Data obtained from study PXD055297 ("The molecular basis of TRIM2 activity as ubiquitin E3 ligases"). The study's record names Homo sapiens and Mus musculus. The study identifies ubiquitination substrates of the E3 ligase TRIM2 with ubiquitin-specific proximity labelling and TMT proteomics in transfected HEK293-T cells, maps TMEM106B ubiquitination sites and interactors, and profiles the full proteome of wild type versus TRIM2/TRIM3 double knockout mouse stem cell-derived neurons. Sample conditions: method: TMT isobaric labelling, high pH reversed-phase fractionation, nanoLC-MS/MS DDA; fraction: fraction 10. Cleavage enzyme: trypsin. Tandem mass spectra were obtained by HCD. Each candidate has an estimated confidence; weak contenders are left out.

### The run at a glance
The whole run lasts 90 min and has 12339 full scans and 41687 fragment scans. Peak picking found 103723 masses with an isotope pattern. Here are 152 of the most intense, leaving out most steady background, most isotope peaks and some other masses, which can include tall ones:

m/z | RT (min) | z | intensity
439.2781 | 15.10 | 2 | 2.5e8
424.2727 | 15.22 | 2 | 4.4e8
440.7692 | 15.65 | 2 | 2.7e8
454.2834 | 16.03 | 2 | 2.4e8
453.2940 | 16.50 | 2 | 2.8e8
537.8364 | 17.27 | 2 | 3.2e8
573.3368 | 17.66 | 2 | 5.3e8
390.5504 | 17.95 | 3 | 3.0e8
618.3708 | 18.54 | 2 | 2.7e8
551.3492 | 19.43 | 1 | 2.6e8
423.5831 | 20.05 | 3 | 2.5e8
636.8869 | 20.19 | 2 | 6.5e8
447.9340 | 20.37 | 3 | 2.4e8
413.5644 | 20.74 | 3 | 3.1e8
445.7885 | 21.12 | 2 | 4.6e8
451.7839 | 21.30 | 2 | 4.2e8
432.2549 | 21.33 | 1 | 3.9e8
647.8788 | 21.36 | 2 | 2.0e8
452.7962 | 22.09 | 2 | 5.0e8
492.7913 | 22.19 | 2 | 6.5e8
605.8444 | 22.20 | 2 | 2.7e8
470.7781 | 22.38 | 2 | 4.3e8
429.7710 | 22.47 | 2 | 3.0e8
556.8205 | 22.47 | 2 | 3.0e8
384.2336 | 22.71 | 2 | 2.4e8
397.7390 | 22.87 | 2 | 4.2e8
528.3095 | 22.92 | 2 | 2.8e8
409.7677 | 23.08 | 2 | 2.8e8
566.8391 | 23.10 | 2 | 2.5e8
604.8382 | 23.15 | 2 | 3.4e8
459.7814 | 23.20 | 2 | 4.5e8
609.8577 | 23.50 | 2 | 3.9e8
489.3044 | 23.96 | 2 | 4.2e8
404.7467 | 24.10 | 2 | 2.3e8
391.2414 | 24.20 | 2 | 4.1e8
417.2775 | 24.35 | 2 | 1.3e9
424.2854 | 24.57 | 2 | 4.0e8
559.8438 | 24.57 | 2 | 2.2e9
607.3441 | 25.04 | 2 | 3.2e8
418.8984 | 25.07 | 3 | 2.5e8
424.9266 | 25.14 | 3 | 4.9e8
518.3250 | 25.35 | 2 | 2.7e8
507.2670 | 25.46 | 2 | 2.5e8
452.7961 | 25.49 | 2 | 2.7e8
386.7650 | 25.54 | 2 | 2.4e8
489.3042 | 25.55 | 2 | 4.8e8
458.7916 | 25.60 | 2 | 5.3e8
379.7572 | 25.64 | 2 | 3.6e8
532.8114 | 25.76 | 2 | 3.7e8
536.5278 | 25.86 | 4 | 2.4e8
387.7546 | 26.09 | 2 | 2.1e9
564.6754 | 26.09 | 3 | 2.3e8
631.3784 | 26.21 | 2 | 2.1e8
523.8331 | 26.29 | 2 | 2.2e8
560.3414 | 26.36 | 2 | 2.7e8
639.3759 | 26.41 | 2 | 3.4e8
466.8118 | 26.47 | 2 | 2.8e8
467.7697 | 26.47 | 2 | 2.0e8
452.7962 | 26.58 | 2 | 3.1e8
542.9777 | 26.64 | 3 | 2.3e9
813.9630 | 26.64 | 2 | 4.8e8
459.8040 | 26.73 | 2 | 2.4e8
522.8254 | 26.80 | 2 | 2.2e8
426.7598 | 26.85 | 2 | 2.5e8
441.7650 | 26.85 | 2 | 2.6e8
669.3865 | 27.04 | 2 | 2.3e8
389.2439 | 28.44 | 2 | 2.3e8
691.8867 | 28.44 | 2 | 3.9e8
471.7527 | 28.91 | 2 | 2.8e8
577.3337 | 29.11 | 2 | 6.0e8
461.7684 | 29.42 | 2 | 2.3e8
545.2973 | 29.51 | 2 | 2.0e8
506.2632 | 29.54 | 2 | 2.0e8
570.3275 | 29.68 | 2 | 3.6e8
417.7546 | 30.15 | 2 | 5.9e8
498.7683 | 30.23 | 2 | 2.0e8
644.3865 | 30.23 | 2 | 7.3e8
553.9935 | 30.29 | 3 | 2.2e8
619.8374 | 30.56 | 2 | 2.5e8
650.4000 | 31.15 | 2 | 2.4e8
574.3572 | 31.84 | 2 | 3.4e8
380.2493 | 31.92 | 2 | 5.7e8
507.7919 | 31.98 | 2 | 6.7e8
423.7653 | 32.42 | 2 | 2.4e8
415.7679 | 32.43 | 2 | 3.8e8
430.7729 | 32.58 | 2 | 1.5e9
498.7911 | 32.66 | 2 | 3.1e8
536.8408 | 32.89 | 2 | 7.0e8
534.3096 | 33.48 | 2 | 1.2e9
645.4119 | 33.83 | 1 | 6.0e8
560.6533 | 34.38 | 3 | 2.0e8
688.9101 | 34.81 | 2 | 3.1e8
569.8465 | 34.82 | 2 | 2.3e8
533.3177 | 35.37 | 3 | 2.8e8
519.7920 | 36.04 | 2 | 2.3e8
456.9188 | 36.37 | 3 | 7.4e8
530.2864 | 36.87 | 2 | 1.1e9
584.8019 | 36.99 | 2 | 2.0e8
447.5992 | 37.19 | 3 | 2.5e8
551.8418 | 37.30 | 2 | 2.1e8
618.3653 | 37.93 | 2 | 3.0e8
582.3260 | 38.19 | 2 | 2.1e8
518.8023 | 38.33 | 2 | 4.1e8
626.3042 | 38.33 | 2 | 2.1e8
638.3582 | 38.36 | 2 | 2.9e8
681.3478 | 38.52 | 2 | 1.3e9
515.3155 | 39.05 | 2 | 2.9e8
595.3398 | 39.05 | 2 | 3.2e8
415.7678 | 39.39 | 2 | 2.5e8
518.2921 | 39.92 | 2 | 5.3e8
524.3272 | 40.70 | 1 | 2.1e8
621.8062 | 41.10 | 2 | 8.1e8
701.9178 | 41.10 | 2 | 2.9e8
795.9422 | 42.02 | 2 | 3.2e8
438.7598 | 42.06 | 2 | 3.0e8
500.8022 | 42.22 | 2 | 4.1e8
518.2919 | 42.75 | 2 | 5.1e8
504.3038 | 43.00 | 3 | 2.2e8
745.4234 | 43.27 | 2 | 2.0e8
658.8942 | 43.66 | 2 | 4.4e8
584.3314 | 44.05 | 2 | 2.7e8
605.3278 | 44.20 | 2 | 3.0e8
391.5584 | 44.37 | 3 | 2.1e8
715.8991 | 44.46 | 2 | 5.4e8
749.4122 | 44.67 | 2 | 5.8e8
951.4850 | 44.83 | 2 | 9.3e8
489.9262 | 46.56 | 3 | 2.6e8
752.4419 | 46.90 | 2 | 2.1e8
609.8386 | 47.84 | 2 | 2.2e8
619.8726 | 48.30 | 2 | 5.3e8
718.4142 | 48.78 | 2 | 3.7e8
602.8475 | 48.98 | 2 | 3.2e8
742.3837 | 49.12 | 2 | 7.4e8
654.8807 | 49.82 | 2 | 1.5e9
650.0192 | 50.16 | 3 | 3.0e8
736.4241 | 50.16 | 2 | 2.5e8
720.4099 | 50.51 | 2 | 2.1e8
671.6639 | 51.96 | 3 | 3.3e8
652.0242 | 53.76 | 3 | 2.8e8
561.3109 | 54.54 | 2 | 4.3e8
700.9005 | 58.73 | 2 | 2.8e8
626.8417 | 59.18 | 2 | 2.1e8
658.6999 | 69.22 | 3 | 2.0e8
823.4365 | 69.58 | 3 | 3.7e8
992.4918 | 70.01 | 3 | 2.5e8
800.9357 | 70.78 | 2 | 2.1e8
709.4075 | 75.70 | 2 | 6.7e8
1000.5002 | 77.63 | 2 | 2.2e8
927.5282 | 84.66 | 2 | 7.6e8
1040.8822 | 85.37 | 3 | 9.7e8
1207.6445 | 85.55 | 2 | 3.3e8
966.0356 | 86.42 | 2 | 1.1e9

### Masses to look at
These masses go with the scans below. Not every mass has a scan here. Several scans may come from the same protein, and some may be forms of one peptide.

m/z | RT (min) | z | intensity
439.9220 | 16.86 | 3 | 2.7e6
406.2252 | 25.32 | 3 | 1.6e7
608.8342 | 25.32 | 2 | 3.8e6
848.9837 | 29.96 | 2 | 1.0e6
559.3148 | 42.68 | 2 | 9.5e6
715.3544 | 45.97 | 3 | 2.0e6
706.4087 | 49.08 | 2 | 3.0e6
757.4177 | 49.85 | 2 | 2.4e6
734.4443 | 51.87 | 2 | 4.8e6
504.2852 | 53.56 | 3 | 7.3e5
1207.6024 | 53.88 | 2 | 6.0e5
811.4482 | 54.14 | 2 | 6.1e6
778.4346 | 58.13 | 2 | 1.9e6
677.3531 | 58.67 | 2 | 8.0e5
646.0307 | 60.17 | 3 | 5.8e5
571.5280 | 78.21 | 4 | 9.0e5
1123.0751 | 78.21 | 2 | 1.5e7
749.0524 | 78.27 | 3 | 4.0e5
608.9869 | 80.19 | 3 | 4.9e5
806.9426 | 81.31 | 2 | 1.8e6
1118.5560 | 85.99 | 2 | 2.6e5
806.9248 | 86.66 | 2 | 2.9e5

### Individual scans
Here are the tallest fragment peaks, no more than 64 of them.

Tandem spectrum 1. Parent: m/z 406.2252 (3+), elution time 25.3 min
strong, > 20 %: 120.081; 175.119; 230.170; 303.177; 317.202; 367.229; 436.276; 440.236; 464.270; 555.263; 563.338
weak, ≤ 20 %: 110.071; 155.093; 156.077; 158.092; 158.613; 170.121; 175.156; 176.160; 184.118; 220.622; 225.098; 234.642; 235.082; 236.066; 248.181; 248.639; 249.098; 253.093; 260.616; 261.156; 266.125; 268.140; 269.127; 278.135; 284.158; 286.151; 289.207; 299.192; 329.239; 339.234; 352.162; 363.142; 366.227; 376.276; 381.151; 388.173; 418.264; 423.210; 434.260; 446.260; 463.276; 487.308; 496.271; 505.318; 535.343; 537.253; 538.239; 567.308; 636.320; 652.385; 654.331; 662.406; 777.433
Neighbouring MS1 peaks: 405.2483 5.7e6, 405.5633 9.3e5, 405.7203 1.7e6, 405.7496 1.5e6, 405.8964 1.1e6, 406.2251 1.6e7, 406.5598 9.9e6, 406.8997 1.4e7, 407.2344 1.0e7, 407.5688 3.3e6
Annotation:
- 110.071: immonium H
- 120.081: immonium F
- 158.092: y_1-NH3
- 175.119: y_1
- 220.622: y_3²⁺
- 225.098: DH-CO internal
- 230.170: whole tag
- 253.093: DH internal
- 266.125: HQ internal
- 269.127: y_4-H2O²⁺
- 278.135: y_4²⁺
- 286.151: y_2-NH3
- 289.207: a_1
- 303.177: y_2
- 317.202: b_1
- 352.162: VDH internal
- 381.151: DHQ internal
- 423.210: y_3-NH3
- 436.276: a_2
- 440.236: y_3
- 446.260: b_2-H2O
- 464.270: b_2
- 535.343: a_3
- 537.253: y_4-H2O
- 538.239: y_4-NH3
- 555.263: y_4
- 563.338: b_3
- 636.320: y_5-H2O
- 654.331: y_5
- 662.406: b_4
- 777.433: b_5
Proposed sequence: (tmt)-SFVVDHQR (prob. 99%)
Protein: Serine palmitoyltransferase 1 (Sptlc1, O35704)

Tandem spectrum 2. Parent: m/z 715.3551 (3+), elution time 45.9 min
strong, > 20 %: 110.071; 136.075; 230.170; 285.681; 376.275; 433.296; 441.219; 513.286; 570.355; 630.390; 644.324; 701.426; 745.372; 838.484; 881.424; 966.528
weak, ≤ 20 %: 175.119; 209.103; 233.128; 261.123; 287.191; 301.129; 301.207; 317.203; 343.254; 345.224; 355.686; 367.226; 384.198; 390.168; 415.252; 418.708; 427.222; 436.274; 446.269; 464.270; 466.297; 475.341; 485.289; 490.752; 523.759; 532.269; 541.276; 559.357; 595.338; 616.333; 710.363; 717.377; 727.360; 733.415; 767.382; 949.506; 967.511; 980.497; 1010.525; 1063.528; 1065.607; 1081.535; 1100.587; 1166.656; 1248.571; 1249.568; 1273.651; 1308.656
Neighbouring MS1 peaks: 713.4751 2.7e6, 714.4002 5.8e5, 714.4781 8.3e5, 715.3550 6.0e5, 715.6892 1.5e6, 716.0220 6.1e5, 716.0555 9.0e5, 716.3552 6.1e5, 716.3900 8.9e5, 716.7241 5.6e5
Annotation:
- 110.071: immonium H
- 136.075: immonium Y
- 230.170: whole tag
- 233.128: PY-CO internal
- 261.123: PY internal
- 285.681: y_3²⁺
- 287.191: b_1
- 301.129: YH internal
- 376.275: y_1
- 390.168: PYE internal
- 433.296: y_2
- 485.289: a_3
- 513.286: b_3
- 570.355: y_3
- 616.333: a_4
- 644.324: b_4
- 717.377: a_5
- 727.360: b_5-H2O
- 733.415: y_4
- 745.372: b_5
- 1010.525: y_7
- 1248.571: b_10
- 1249.568: b_10+i
Proposed sequence: (tmt)-GPEMTPYEGGYYHGK(tmt) (prob. 99%)
Protein: Ubiquitin-conjugating enzyme E2 J2 (Ube2j2, Q6P073)
Further peaks fit a co-eluting peptide: (tmt)-HVEDGNVTVQHAALSALR, 3+, precursor 716.06. Ions: y_1 175.119, y_4 446.269, b_2 466.297, y_5 559.357, b_3 595.338, y_6 630.390, y_7 701.426, b_4 710.363, b_5 767.382, y_8 838.484, b_6 881.424, b_7 980.497, y_10 1065.607, y_11 1166.656

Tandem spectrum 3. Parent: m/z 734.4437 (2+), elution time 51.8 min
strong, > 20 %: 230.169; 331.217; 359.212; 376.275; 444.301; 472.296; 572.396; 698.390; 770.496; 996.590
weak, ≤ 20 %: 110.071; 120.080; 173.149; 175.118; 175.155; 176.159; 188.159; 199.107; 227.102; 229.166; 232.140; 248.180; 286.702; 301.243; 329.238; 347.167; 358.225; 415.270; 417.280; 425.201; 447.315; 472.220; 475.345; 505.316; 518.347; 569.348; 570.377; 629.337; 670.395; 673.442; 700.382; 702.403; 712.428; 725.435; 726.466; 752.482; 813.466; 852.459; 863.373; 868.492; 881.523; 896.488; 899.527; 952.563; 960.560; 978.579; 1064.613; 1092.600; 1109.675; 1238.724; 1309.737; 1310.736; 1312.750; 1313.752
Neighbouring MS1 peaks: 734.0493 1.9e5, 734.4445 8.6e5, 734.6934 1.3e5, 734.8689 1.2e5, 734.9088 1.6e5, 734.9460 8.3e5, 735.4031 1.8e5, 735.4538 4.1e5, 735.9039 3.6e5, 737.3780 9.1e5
Annotation:
- 199.107: PT internal
- 227.102: PE internal
- 230.169: whole tag
- 331.217: a_1
- 359.212: b_1
- 376.275: y_1
- 425.201: PEPT internal
- 444.301: a_2
- 472.296: b_2
- 475.345: y_2
- 569.348: b_3
- 572.396: y_3
- 670.395: a_4
- 673.442: y_4
- 698.390: b_4
- 725.435: precursor-H2O²⁺
- 752.482: y_5-H2O
- 770.496: y_5
- 868.492: a_6
- 881.523: y_6-H2O
- 896.488: b_6
- 978.579: y_7-H2O
- 996.590: y_7
- 1109.675: y_8
Proposed sequence: (tmt)-ELPEPTPVK(tmt) (prob. 99%)
Protein: Bromodomain adjacent to zinc finger domain protein 1A (Baz1a, O88379)

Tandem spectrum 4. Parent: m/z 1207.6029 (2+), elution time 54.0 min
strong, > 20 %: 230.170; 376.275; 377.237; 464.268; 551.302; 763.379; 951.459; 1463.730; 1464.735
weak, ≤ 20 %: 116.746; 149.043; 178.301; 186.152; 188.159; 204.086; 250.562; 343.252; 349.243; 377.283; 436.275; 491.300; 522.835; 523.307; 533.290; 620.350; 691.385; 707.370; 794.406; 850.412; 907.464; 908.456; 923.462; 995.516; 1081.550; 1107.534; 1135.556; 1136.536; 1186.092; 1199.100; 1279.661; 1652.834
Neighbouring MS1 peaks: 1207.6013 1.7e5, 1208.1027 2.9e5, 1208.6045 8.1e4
Annotation:
- 230.170: whole tag
- 349.243: a_1
- 376.275: y_1
- 377.237: b_1
- 436.275: a_2
- 464.268: b_2
- 491.300: y_2
- 523.307: a_3
- 533.290: b_3-H2O
- 551.302: b_3
- 620.350: y_3
- 707.370: y_4
- 763.379: b_5
- 794.406: y_5
- 850.412: b_6
- 923.462: a_7
- 951.459: b_7
- 1081.550: y_8
- 1135.556: b_9
- 1199.100: precursor-NH3²⁺
- 1279.661: y_10
- 1463.730: y_12
- 1464.735: y_12+i
Proposed sequence: (tmt)-FSSPDSTPSPTSSLSSEDK(tmt) (prob. 99%)
Protein: Protein Daple (Ccdc88c, Q6VGS5)

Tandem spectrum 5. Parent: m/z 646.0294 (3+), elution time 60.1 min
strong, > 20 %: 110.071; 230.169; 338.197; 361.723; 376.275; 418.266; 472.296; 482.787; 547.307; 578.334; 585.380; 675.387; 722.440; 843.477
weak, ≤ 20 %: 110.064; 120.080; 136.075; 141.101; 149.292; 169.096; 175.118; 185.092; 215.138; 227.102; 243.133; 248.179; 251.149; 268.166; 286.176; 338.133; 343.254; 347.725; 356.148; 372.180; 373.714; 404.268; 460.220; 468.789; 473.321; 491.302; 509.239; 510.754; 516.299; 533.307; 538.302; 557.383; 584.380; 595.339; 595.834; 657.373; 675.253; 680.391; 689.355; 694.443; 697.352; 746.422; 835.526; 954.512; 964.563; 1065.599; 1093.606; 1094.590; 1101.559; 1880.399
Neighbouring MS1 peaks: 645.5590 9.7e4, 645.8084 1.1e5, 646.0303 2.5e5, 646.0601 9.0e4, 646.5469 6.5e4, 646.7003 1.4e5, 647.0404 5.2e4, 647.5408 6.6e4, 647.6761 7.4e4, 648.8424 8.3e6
Annotation:
- 110.071: immonium H
- 141.101: PA-CO internal
- 169.096: PA internal
- 185.092: PS internal
- 215.138: EI-CO internal
- 227.102: EP internal
- 230.169: whole tag
- 243.133: EI internal
- 251.149: IH internal
- 338.197: y_4²⁺
- 343.254: b_1
- 361.723: b_4²⁺
- 373.714: y_5²⁺
- 376.275: y_1
- 418.266: b_5²⁺
- 472.296: b_2
- 482.787: b_6²⁺
- 491.302: y_2
- 538.302: b_7-H2O²⁺
- 547.307: b_7²⁺
- 557.383: a_3
- 578.334: y_3
- 585.380: b_3
- 595.834: b_8²⁺
- 657.373: y_4-H2O
- 675.387: y_4
- 694.443: a_4
- 722.440: b_4
- 746.422: y_5
- 835.526: b_5
- 843.477: y_6
- 954.512: y_7-H2O
- 964.563: b_6
- 1093.606: b_7
- 1101.559: y_8
Proposed sequence: (tmt)-IEIHLEEPAPSDK(tmt) (prob. 99%)
Protein: Protein NPAT (Npat, Q8BMA5)

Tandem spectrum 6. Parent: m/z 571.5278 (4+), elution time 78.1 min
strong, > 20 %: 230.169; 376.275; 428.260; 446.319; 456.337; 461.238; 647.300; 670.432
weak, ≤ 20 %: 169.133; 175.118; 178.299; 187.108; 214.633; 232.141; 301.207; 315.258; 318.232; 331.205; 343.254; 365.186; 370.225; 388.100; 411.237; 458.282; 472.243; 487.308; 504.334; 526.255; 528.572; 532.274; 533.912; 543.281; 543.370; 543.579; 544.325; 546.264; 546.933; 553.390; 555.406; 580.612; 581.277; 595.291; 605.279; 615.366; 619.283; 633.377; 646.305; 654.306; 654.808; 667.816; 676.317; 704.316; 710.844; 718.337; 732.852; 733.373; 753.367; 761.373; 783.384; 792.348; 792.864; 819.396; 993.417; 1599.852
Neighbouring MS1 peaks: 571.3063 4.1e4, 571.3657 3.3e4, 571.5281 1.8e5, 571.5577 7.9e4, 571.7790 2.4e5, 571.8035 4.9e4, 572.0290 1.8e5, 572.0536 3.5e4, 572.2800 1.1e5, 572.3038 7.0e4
Annotation:
- 175.118: y_1
- 214.633: y_4²⁺
- 230.169: whole tag
- 232.141: y_2
- 301.207: b_1
- 331.205: y_3
- 411.237: y_4-NH3
- 428.260: y_4
- 461.238: b_2
- 532.274: b_3
- 647.300: b_4
- 676.317: y_12²⁺
- 718.337: b_5
- 732.852: y_13²⁺
- 783.384: y_14²⁺
- 819.396: b_6
Proposed sequence: (tmt)-AC(cam)ADATLSQITNNIDPVGR, carrying a calcium ion in place of two protons (+37.947 Da) at an undetermined site (prob. 90%)
Protein: Guanine nucleotide-binding protein G(I)/G(S)/G(T) subunit beta-1 (Gnb1, P62874)

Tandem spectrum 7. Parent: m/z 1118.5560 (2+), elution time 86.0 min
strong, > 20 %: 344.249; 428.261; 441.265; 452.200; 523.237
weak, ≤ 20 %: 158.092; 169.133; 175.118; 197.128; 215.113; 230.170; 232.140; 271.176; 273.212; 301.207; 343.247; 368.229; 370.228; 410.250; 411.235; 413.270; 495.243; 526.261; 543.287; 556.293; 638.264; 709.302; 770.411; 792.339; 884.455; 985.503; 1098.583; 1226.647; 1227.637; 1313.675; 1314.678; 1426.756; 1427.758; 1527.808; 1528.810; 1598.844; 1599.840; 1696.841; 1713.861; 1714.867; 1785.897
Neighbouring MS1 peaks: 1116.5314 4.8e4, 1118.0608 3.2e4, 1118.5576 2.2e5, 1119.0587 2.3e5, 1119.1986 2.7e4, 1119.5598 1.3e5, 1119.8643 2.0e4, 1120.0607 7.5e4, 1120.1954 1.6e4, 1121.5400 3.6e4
Compared with scan 6, the neutral mass is about 46.98 Da lighter. Shared peaks include scan 6's b_1, y_1, y_2 and y_4.
Annotation:
- 158.092: y_1-NH3
- 169.133: PV-CO internal
- 175.118: y_1
- 197.128: PV internal
- 215.113: y_2-NH3
- 230.170: whole tag
- 232.140: y_2
- 273.212: a_1
- 301.207: b_1
- 410.250: y_4-H2O
- 411.235: y_4-NH3
- 428.261: y_4
- 452.200: b_2
- 495.243: a_3
- 523.237: b_3
- 526.261: y_5-NH3
- 543.287: y_5
- 638.264: b_4
- 709.302: b_5
- 770.411: y_7
- 792.339: b_6-H2O
- 884.455: y_8
- 985.503: y_9
- 1098.583: y_10
- 1226.647: y_11
- 1313.675: y_12
- 1314.678: y_12+i
- 1426.756: y_13
- 1527.808: y_14
- 1598.844: y_15
- 1696.841: y_16-NH3
- 1713.861: y_16
Proposed sequence: (tmt)-AC(triox)ADATLSQITNNIDPVGR (prob. 90%)
Protein: Guanine nucleotide-binding protein G(I)/G(S)/G(T) subunit beta-1 (Gnb1, P62874)

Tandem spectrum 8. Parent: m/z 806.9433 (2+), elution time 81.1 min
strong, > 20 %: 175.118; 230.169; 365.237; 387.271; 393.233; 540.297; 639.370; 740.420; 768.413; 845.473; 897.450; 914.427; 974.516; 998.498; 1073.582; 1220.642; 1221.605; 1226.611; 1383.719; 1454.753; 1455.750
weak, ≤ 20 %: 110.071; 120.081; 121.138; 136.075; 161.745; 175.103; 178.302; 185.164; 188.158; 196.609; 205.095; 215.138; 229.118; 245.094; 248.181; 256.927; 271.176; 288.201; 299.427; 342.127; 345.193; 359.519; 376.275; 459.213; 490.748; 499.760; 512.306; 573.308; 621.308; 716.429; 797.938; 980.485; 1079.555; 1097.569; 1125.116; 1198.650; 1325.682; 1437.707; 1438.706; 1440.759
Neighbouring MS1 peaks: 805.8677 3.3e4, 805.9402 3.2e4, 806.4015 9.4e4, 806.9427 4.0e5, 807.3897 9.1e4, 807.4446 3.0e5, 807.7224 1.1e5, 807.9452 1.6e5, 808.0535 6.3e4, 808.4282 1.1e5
Annotation:
- 120.081: immonium F
- 136.075: immonium Y
- 175.118: y_1
- 229.118: VE internal
- 230.169: whole tag
- 271.176: y_2-NH3
- 288.201: y_2
- 365.237: a_1
- 387.271: y_3
- 393.233: b_1
- 512.306: a_2
- 540.297: b_2
- 639.370: b_3
- 716.429: y_6
- 740.420: a_4
- 768.413: b_4
- 797.938: precursor-H2O²⁺
- 845.473: y_7
- 897.450: b_5
- 974.516: y_8
- 980.485: b_6-H2O
- 998.498: b_6
- 1073.582: y_9
- 1079.555: b_7-H2O
- 1097.569: b_7
- 1220.642: y_10
- 1226.611: b_8
- 1325.682: b_9
Proposed sequence: (tmt)-YFVEETVEVIR (prob. 99%)
Protein: Bromodomain adjacent to zinc finger domain protein 1A (Baz1a, O88379)

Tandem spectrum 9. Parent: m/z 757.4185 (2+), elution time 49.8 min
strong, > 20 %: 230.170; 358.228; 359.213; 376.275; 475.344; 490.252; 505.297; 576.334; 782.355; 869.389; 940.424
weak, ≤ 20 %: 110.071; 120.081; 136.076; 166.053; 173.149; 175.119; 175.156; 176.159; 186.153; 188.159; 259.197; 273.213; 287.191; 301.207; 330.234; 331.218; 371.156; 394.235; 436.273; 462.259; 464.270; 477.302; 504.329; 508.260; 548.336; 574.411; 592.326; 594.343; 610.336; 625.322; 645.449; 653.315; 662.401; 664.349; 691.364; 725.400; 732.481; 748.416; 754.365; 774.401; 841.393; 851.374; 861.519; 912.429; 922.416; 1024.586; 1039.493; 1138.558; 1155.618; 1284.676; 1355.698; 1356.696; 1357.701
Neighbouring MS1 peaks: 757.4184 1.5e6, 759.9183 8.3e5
Annotation:
- 136.076: immonium Y
- 230.170: whole tag
- 331.218: a_1
- 358.228: y_5-NH3²⁺
- 359.213: b_1
- 376.275: y_1
- 462.259: a_2
- 475.344: y_2
- 490.252: b_2
- 574.411: y_3
- 625.322: a_3
- 645.449: y_4
- 653.315: b_3
- 732.481: y_5
- 748.416: precursor-H2O²⁺
- 754.365: a_4
- 782.355: b_4
- 841.393: a_5
- 851.374: b_5-H2O
- 861.519: y_6
- 869.389: b_5
- 912.429: a_6
- 922.416: b_6-H2O
- 940.424: b_6
- 1024.586: y_7
- 1039.493: b_7
- 1138.558: b_8
- 1155.618: y_8
Proposed sequence: (tmt)-EMYESAVVK(tmt) (prob. 99%)
Protein: Bromodomain adjacent to zinc finger domain protein 1A (Baz1a, O88379)

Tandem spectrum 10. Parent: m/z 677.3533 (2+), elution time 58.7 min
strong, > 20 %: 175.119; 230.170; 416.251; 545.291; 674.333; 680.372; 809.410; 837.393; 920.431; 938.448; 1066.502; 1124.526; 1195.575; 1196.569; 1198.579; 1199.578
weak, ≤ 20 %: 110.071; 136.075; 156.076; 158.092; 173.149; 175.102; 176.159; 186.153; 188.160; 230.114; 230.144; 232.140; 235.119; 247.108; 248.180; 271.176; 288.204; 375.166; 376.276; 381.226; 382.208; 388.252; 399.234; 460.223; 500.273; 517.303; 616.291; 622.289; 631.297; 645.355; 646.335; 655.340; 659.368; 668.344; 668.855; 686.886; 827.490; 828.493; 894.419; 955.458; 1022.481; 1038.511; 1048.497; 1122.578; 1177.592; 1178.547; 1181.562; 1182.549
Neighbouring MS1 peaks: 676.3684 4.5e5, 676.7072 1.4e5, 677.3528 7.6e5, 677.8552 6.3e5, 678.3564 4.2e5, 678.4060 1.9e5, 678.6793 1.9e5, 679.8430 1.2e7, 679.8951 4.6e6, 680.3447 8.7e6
Annotation:
- 136.075: immonium Y
- 158.092: y_1-NH3
- 175.119: y_1
- 230.114: TQ internal
- 230.170: whole tag
- 271.176: y_2-NH3
- 288.204: y_2
- 388.252: a_1
- 399.234: y_3-NH3
- 416.251: b_1
- 517.303: y_4
- 545.291: b_2
- 646.335: a_3
- 668.344: precursor-H2O²⁺
- 674.333: b_3
- 680.372: y_5
- 809.410: y_6
- 837.393: b_4
- 920.431: b_5-H2O
- 938.448: b_5
- 1038.511: a_6
- 1048.497: b_6-H2O
- 1066.502: b_6
Proposed sequence: (tmt)-WEEYTQIR (prob. 99%)
Protein: Actin-histidine N-methyltransferase (Setd3, Q91WC0)

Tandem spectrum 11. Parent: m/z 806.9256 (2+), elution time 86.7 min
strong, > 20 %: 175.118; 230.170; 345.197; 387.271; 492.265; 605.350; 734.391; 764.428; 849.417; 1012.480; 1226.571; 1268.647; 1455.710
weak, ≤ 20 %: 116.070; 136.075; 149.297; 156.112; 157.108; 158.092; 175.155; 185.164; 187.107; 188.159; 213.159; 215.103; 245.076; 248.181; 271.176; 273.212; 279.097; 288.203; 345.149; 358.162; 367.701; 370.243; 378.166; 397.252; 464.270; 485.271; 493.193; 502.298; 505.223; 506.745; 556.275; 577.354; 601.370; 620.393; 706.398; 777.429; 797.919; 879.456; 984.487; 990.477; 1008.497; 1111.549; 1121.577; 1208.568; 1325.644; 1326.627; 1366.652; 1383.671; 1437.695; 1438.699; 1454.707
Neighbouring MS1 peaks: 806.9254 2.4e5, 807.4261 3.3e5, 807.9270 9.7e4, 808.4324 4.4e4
Annotation:
- 136.075: immonium Y
- 157.108: y_1-H2O
- 158.092: y_1-NH3
- 175.118: y_1
- 185.164: VL-CO internal
- 187.107: VD-CO internal
- 213.159: VL internal
- 215.103: VD internal
- 230.170: whole tag
- 245.076: ED internal
- 271.176: y_2-NH3
- 279.097: DY internal
- 288.203: y_2
- 345.197: b_1
- 358.162: IED internal
- 370.243: y_3-NH3
- 378.166: DYV internal
- 387.271: y_3
- 464.270: a_2
- 485.271: y_4-NH3
- 492.265: b_2
- 493.193: DYVD internal
- 502.298: y_4
- 577.354: a_3
- 601.370: y_5
- 605.350: b_3
- 706.398: a_4
- 734.391: b_4
- 764.428: y_6
- 797.919: precursor-H2O²⁺
- 849.417: b_5
- 879.456: y_7
- 984.487: a_6
- 1008.497: y_8
- 1012.480: b_6
- 1111.549: b_7
- 1121.577: y_9
- 1208.568: b_8-H2O
- 1226.571: b_8
- 1268.647: y_10
- 1325.644: b_9
Proposed sequence: (tmt)-DFIEDYVDVLR (prob. 99%)
Protein: Bromodomain adjacent to zinc finger domain protein 1A (Baz1a, O88379)

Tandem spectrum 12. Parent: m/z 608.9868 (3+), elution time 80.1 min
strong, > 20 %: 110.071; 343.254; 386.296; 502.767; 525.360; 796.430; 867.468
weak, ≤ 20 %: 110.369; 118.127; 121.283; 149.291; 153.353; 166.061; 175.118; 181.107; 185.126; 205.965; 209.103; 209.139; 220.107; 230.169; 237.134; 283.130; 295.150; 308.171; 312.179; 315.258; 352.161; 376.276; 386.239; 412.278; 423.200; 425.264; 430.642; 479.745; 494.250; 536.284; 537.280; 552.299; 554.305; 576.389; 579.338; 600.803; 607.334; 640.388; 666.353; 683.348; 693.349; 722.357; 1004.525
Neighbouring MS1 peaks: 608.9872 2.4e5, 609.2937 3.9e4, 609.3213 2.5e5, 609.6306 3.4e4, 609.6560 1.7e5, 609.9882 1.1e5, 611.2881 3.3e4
Annotation:
- 110.071: immonium H
- 175.118: y_1
- 181.107: HA-CO internal
- 209.103: HA internal
- 209.139: VH-CO internal
- 230.169: whole tag
- 237.134: VH internal
- 295.150: y_2-NH3
- 308.171: VHA internal
- 312.179: y_2
- 315.258: a_1
- 343.254: b_1
- 352.161: DVH internal
- 423.200: DVHA internal
- 425.264: y_3
- 479.745: b_6²⁺
- 494.250: b_2
- 502.767: y_8²⁺
- 536.284: y_4-H2O
- 537.280: y_4-NH3
- 552.299: y_9²⁺
- 554.305: y_4
- 579.338: a_3
- 600.803: y_10-H2O²⁺
- 607.334: b_3
- 666.353: y_11²⁺
- 683.348: y_5
- 722.357: b_4
- 796.430: y_6
- 867.468: y_7
- 1004.525: y_8
Proposed sequence: (tmt)-LC(triox)LDVHALEELHR (prob. 90%)
Protein: Alanine--tRNA ligase, mitochondrial (Aars2, Q14CH7)

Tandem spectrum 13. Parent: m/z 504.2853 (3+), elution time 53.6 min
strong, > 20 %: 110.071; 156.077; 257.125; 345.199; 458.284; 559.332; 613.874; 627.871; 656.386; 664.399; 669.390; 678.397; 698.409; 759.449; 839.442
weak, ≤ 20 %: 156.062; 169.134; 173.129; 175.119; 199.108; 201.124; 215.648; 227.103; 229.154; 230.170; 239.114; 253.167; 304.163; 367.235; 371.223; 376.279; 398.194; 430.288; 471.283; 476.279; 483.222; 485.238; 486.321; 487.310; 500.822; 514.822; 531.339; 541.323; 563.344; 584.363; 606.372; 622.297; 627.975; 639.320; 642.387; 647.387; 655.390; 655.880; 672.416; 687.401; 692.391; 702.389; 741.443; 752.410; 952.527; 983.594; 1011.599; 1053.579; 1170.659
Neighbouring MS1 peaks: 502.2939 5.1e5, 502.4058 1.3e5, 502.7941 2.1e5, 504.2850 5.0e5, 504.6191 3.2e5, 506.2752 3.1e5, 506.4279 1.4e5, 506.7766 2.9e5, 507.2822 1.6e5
Annotation:
- 110.071: immonium H
- 156.077: y_1
- 173.129: LS-CO internal
- 199.108: PE-CO internal
- 201.124: LS internal
- 227.103: PE internal
- 230.170: whole tag
- 239.114: y_2-H2O
- 257.125: y_2
- 345.199: b_1
- 430.288: a_2
- 458.284: b_2
- 483.222: y_4
- 514.822: b_7²⁺
- 531.339: a_3
- 541.323: b_3-H2O
- 559.332: b_3
- 563.344: b_8²⁺
- 622.297: y_5-NH3
- 627.871: b_9²⁺
- 639.320: y_5
- 669.390: b_10-H2O²⁺
- 672.416: b_4
- 678.397: b_10²⁺
- 741.443: b_5-H2O
- 752.410: y_6
- 759.449: b_5
- 839.442: y_7
- 952.527: y_8
- 1011.599: b_7-NH3
- 1053.579: y_9
Proposed sequence: (tmt)-DITLSIRPETH (prob. 99%)
Protein: Protein arginine N-methyltransferase 5 (Prmt5, Q8CIG8)

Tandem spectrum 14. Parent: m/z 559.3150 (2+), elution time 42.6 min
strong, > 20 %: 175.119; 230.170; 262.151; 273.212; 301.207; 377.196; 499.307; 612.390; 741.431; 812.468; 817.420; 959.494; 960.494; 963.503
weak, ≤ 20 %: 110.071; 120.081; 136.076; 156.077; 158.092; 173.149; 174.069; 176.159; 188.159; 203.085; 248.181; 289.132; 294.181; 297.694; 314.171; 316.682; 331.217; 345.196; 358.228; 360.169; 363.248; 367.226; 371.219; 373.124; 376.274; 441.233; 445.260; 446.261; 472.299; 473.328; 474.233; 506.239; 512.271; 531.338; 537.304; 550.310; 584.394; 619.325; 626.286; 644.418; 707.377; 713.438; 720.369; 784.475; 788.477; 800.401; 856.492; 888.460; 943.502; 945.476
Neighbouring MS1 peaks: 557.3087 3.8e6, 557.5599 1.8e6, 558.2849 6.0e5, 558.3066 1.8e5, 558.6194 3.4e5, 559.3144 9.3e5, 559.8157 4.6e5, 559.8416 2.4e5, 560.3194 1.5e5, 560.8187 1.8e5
Annotation:
- 158.092: y_1-NH3
- 175.119: y_1
- 203.085: AM internal
- 230.170: whole tag
- 273.212: a_1
- 289.132: y_2-NH3
- 301.207: b_1
- 314.171: LEA internal
- 360.169: y_3-NH3
- 377.196: y_3
- 441.233: PTLE internal
- 499.307: b_3
- 506.239: y_4
- 512.271: PTLEA internal
- 550.310: precursor-H2O²⁺
- 584.394: a_4
- 612.390: b_4
- 619.325: y_5
- 713.438: a_5
- 720.369: y_6
- 741.431: b_5
- 784.475: a_6
- 800.401: y_7-NH3
- 812.468: b_6
- 817.420: y_7
- 943.502: b_7
Proposed sequence: (tmt)-APTLEAMR (prob. 99%)
Protein: Mitogen-activated protein kinase 3 (Mapk3, Q63844)

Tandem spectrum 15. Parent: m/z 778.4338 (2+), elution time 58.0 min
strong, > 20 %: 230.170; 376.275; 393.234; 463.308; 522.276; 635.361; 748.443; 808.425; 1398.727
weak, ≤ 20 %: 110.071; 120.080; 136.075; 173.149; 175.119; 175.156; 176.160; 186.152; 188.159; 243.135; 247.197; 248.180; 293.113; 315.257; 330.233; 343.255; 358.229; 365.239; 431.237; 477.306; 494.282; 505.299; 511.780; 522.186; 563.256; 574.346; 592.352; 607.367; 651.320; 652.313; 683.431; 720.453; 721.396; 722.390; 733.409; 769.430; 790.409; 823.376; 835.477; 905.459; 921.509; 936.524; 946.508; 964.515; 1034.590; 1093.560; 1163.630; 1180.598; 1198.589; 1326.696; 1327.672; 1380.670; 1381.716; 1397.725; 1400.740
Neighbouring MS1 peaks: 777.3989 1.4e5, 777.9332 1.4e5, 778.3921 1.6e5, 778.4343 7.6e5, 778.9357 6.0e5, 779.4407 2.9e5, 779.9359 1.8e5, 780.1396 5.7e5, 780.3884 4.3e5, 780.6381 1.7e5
Annotation:
- 136.075: immonium Y
- 230.170: whole tag
- 243.135: EL internal
- 365.239: a_1
- 376.275: y_1
- 393.234: b_1
- 463.308: y_2
- 494.282: a_2
- 522.276: b_2
- 574.346: y_3-H2O
- 592.352: y_3
- 607.367: a_3
- 635.361: b_3
- 720.453: a_4
- 721.396: y_4
- 748.443: b_4
- 769.430: precursor-H2O²⁺
- 790.409: y_5-H2O
- 808.425: y_5
- 835.477: b_5
- 921.509: y_6
- 936.524: a_6
- 946.508: b_6-H2O
- 964.515: b_6
- 1034.590: y_7
- 1093.560: b_7
- 1163.630: y_8
- 1180.598: b_8
Proposed sequence: (tmt)-YELLSEESK(tmt) (prob. 99%)
Protein: Bromodomain adjacent to zinc finger domain protein 1A (Baz1a, O88379)

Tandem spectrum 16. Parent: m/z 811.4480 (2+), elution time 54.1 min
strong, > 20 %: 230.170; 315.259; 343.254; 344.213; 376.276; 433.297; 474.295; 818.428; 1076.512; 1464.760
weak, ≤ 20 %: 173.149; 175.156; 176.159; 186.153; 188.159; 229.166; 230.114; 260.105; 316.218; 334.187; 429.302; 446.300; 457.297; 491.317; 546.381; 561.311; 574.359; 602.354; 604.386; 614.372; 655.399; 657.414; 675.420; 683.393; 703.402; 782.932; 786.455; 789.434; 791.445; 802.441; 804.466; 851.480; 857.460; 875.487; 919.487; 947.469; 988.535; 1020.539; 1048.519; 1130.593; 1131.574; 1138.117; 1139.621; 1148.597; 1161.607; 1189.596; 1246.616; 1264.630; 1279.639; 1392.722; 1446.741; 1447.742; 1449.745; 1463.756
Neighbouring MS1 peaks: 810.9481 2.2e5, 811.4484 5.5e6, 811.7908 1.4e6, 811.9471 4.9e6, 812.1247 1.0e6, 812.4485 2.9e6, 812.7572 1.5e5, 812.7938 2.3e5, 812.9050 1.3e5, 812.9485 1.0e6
Annotation:
- 230.114: QT internal
- 230.170: whole tag
- 260.105: MQ internal
- 315.259: a_1
- 343.254: b_1
- 376.276: y_1
- 433.297: y_2
- 446.300: a_2
- 474.295: b_2
- 546.381: y_3
- 574.359: a_3
- 602.354: b_3
- 657.414: y_4-H2O
- 675.420: y_4
- 703.402: b_4
- 786.455: y_5-H2O
- 802.441: precursor-H2O²⁺
- 804.466: y_5
- 818.428: b_5
- 919.487: y_6
- 947.469: b_6
- 1020.539: y_7
- 1048.519: a_7
- 1076.512: b_7
- 1130.593: y_8-H2O
- 1131.574: y_8-NH3
- 1148.597: y_8
- 1161.607: a_8
- 1189.596: b_8
- 1246.616: b_9
- 1279.639: y_9
Proposed sequence: (tmt)-IMQTDEEIGK(tmt) (prob. 99%)
Protein: Dr1-associated corepressor (Drap1, Q9D6N5)

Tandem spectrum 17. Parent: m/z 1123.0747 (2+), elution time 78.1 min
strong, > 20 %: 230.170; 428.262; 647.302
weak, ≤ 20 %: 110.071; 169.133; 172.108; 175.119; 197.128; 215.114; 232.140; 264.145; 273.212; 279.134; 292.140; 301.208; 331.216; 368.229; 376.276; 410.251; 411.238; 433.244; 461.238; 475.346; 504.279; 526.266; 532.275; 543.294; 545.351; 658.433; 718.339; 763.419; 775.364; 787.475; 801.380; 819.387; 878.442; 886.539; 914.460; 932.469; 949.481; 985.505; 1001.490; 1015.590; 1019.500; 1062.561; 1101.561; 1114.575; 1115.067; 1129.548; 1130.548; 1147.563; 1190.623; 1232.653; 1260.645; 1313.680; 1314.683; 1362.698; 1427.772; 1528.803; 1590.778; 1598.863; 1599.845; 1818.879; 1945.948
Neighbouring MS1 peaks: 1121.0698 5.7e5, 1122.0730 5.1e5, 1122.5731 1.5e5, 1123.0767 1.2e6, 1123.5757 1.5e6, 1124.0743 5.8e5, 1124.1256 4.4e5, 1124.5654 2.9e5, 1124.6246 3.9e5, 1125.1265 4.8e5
Relative to scan 7, the neutral mass is about 9.04 Da heavier. The peaks in common include scan 7's b_1, y_1, y_2, y_4, y_5, y_9, y_12 and y_15. Shifted by that mass: that scan's b_2 to 461.238, b_3 to 532.275, b_4 to 647.302, b_5 to 718.339.
Annotation:
- 169.133: PV-CO internal
- 175.119: y_1
- 197.128: PV internal
- 215.114: y_2-NH3
- 230.170: whole tag
- 232.140: y_2
- 273.212: a_1
- 301.208: b_1
- 410.251: y_4-H2O
- 411.238: y_4-NH3
- 428.262: y_4
- 433.244: a_2
- 461.238: b_2
- 504.279: a_3
- 526.266: y_5-NH3
- 532.275: b_3
- 543.294: y_5
- 647.302: b_4
- 718.339: b_5
- 801.380: b_6-H2O
- 819.387: b_6
- 914.460: b_7-H2O
- 932.469: b_7
- 985.505: y_9
- 1001.490: b_8-H2O
- 1019.500: b_8
- 1129.548: b_9-H2O
- 1147.563: b_9
- 1232.653: a_10
- 1260.645: b_10
- 1313.680: y_12
- 1598.863: y_15
Proposed sequence: (tmt)-AC(cam)ADATLSQITNNIDPVGR (prob. 99%)
Protein: Guanine nucleotide-binding protein G(I)/G(S)/G(T) subunit beta-1 (Gnb1, P62874)

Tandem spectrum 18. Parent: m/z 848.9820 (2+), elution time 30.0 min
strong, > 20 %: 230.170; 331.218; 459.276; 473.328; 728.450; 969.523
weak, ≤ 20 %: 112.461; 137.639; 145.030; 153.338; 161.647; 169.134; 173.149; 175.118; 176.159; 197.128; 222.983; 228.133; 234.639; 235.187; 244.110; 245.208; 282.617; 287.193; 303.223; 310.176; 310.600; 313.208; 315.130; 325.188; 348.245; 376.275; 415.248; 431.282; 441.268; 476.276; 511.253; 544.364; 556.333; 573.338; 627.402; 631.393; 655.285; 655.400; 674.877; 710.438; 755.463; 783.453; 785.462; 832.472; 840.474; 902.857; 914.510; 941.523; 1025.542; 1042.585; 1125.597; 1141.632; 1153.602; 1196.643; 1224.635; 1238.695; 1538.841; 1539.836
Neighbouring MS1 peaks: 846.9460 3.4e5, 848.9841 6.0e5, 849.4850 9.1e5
Annotation:
- 169.134: PV-CO internal
- 197.128: PV internal
- 228.133: VQ internal
- 230.170: whole tag
- 303.223: a_1
- 315.130: QGE internal
- 325.188: QPV internal
- 331.218: b_1
- 376.275: y_1
- 431.282: a_2
- 441.268: b_2-H2O
- 459.276: b_2
- 473.328: y_2
- 511.253: PVQGE internal
- 544.364: y_3
- 556.333: b_3
- 627.402: a_4
- 631.393: y_4
- 655.400: b_4
- 674.877: y_11-H2O²⁺
- 710.438: y_5-H2O
- 728.450: y_5
- 755.463: a_5
- 783.453: b_5
- 840.474: b_6
- 914.510: y_7
- 941.523: a_7
- 969.523: b_7
- 1025.542: y_8-NH3
- 1042.585: y_8
- 1141.632: y_9
- 1153.602: b_9
- 1196.643: a_10
- 1224.635: b_10
- 1238.695: y_10
Proposed sequence: (tmt)-TQPVQGEPSAPK(tmt) (prob. 99%)
Protein: Neural cell adhesion molecule 1 (NCAM1, P13591, Homo sapiens)

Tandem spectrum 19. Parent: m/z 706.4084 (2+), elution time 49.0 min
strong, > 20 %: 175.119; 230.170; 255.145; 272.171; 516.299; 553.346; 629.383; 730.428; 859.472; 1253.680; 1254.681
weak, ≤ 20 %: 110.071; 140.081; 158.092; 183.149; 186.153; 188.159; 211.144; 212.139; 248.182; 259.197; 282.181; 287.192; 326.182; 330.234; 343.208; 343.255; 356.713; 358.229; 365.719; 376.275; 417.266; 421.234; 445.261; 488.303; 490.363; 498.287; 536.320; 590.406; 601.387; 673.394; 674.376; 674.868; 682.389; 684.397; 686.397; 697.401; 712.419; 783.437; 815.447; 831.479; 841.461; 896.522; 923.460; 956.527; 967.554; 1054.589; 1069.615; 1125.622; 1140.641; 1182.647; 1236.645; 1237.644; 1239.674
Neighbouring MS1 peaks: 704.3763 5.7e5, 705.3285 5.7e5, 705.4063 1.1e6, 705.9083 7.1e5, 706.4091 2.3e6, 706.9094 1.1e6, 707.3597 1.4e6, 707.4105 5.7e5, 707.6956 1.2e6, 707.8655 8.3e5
Annotation:
- 158.092: y_1-NH3
- 175.119: y_1
- 183.149: PL-CO internal
- 211.144: PL internal
- 230.170: whole tag
- 255.145: y_2-NH3
- 259.197: a_1
- 272.171: y_2
- 282.181: PLA internal
- 287.192: b_1
- 326.182: y_3-NH3
- 330.234: a_2
- 343.208: y_3
- 358.229: b_2
- 417.266: a_3
- 445.261: b_3
- 488.303: a_4
- 498.287: b_4-H2O
- 516.299: b_4
- 536.320: y_5-NH3
- 553.346: y_5
- 601.387: a_5
- 629.383: b_5
- 682.389: y_6
- 697.401: precursor-H2O²⁺
- 712.419: b_6-H2O
- 730.428: b_6
- 783.437: y_7
- 831.479: a_7
- 841.461: b_7-H2O
- 859.472: b_7
- 896.522: y_8
- 956.527: b_8
- 967.554: y_9
- 1054.589: y_10
- 1069.615: b_9
- 1125.622: y_11
- 1140.641: b_10
Proposed sequence: (tmt)-GASALTEPLAPR (prob. 99%)
Protein: HSPB1-associated protein 1 (Hspbap1, Q8BK58)

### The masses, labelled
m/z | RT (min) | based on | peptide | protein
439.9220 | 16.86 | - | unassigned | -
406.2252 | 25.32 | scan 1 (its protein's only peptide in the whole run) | (tmt)-SFVVDHQR | Sptlc1 (rests on one peptide)
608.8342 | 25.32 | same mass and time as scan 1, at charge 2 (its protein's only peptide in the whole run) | (tmt)-SFVVDHQR | Sptlc1 (rests on one peptide)
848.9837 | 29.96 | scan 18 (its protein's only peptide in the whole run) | (tmt)-TQPVQGEPSAPK(tmt) | NCAM1 (rests on one peptide)
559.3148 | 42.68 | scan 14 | (tmt)-APTLEAMR | Mapk3
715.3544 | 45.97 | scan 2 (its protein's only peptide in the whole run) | (tmt)-GPEMTPYEGGYYHGK(tmt) | Ube2j2 (rests on one peptide)
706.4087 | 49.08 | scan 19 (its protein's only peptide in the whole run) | (tmt)-GASALTEPLAPR | Hspbap1 (rests on one peptide)
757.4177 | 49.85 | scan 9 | (tmt)-EMYESAVVK(tmt) | Baz1a
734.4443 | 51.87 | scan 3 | (tmt)-ELPEPTPVK(tmt) | Baz1a
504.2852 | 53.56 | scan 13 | (tmt)-DITLSIRPETH | Prmt5
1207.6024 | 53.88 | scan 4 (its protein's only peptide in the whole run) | (tmt)-FSSPDSTPSPTSSLSSEDK(tmt) | Ccdc88c (rests on one peptide)
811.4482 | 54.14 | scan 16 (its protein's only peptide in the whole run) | (tmt)-IMQTDEEIGK(tmt) | Drap1 (rests on one peptide)
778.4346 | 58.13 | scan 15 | (tmt)-YELLSEESK(tmt) | Baz1a
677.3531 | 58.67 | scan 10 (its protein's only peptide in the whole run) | (tmt)-WEEYTQIR | Setd3 (rests on one peptide)
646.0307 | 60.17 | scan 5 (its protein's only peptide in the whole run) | (tmt)-IEIHLEEPAPSDK(tmt) | Npat (rests on one peptide)
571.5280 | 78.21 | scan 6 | (tmt)-AC(cam)ADATLSQITNNIDPVGR + a calcium ion in place of two protons (+37.947 Da) (site open) | Gnb1
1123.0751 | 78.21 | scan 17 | (tmt)-AC(cam)ADATLSQITNNIDPVGR | Gnb1
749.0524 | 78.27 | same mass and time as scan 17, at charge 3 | (tmt)-AC(cam)ADATLSQITNNIDPVGR | Gnb1
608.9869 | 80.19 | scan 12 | (tmt)-LC(triox)LDVHALEELHR | Aars2
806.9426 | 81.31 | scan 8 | (tmt)-YFVEETVEVIR | Baz1a
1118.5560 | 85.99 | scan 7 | (tmt)-AC(triox)ADATLSQITNNIDPVGR | Gnb1
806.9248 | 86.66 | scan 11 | (tmt)-DFIEDYVDVLR | Baz1a

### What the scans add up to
- Scans 3, 8, 9, 11 and 15: 5 peptides of Bromodomain adjacent to zinc finger domain protein 1A (Baz1a, O88379). These scans cover residues 116-126, 200-208, 409-417, 633-643 and 1017-1025 of its 1555 residues.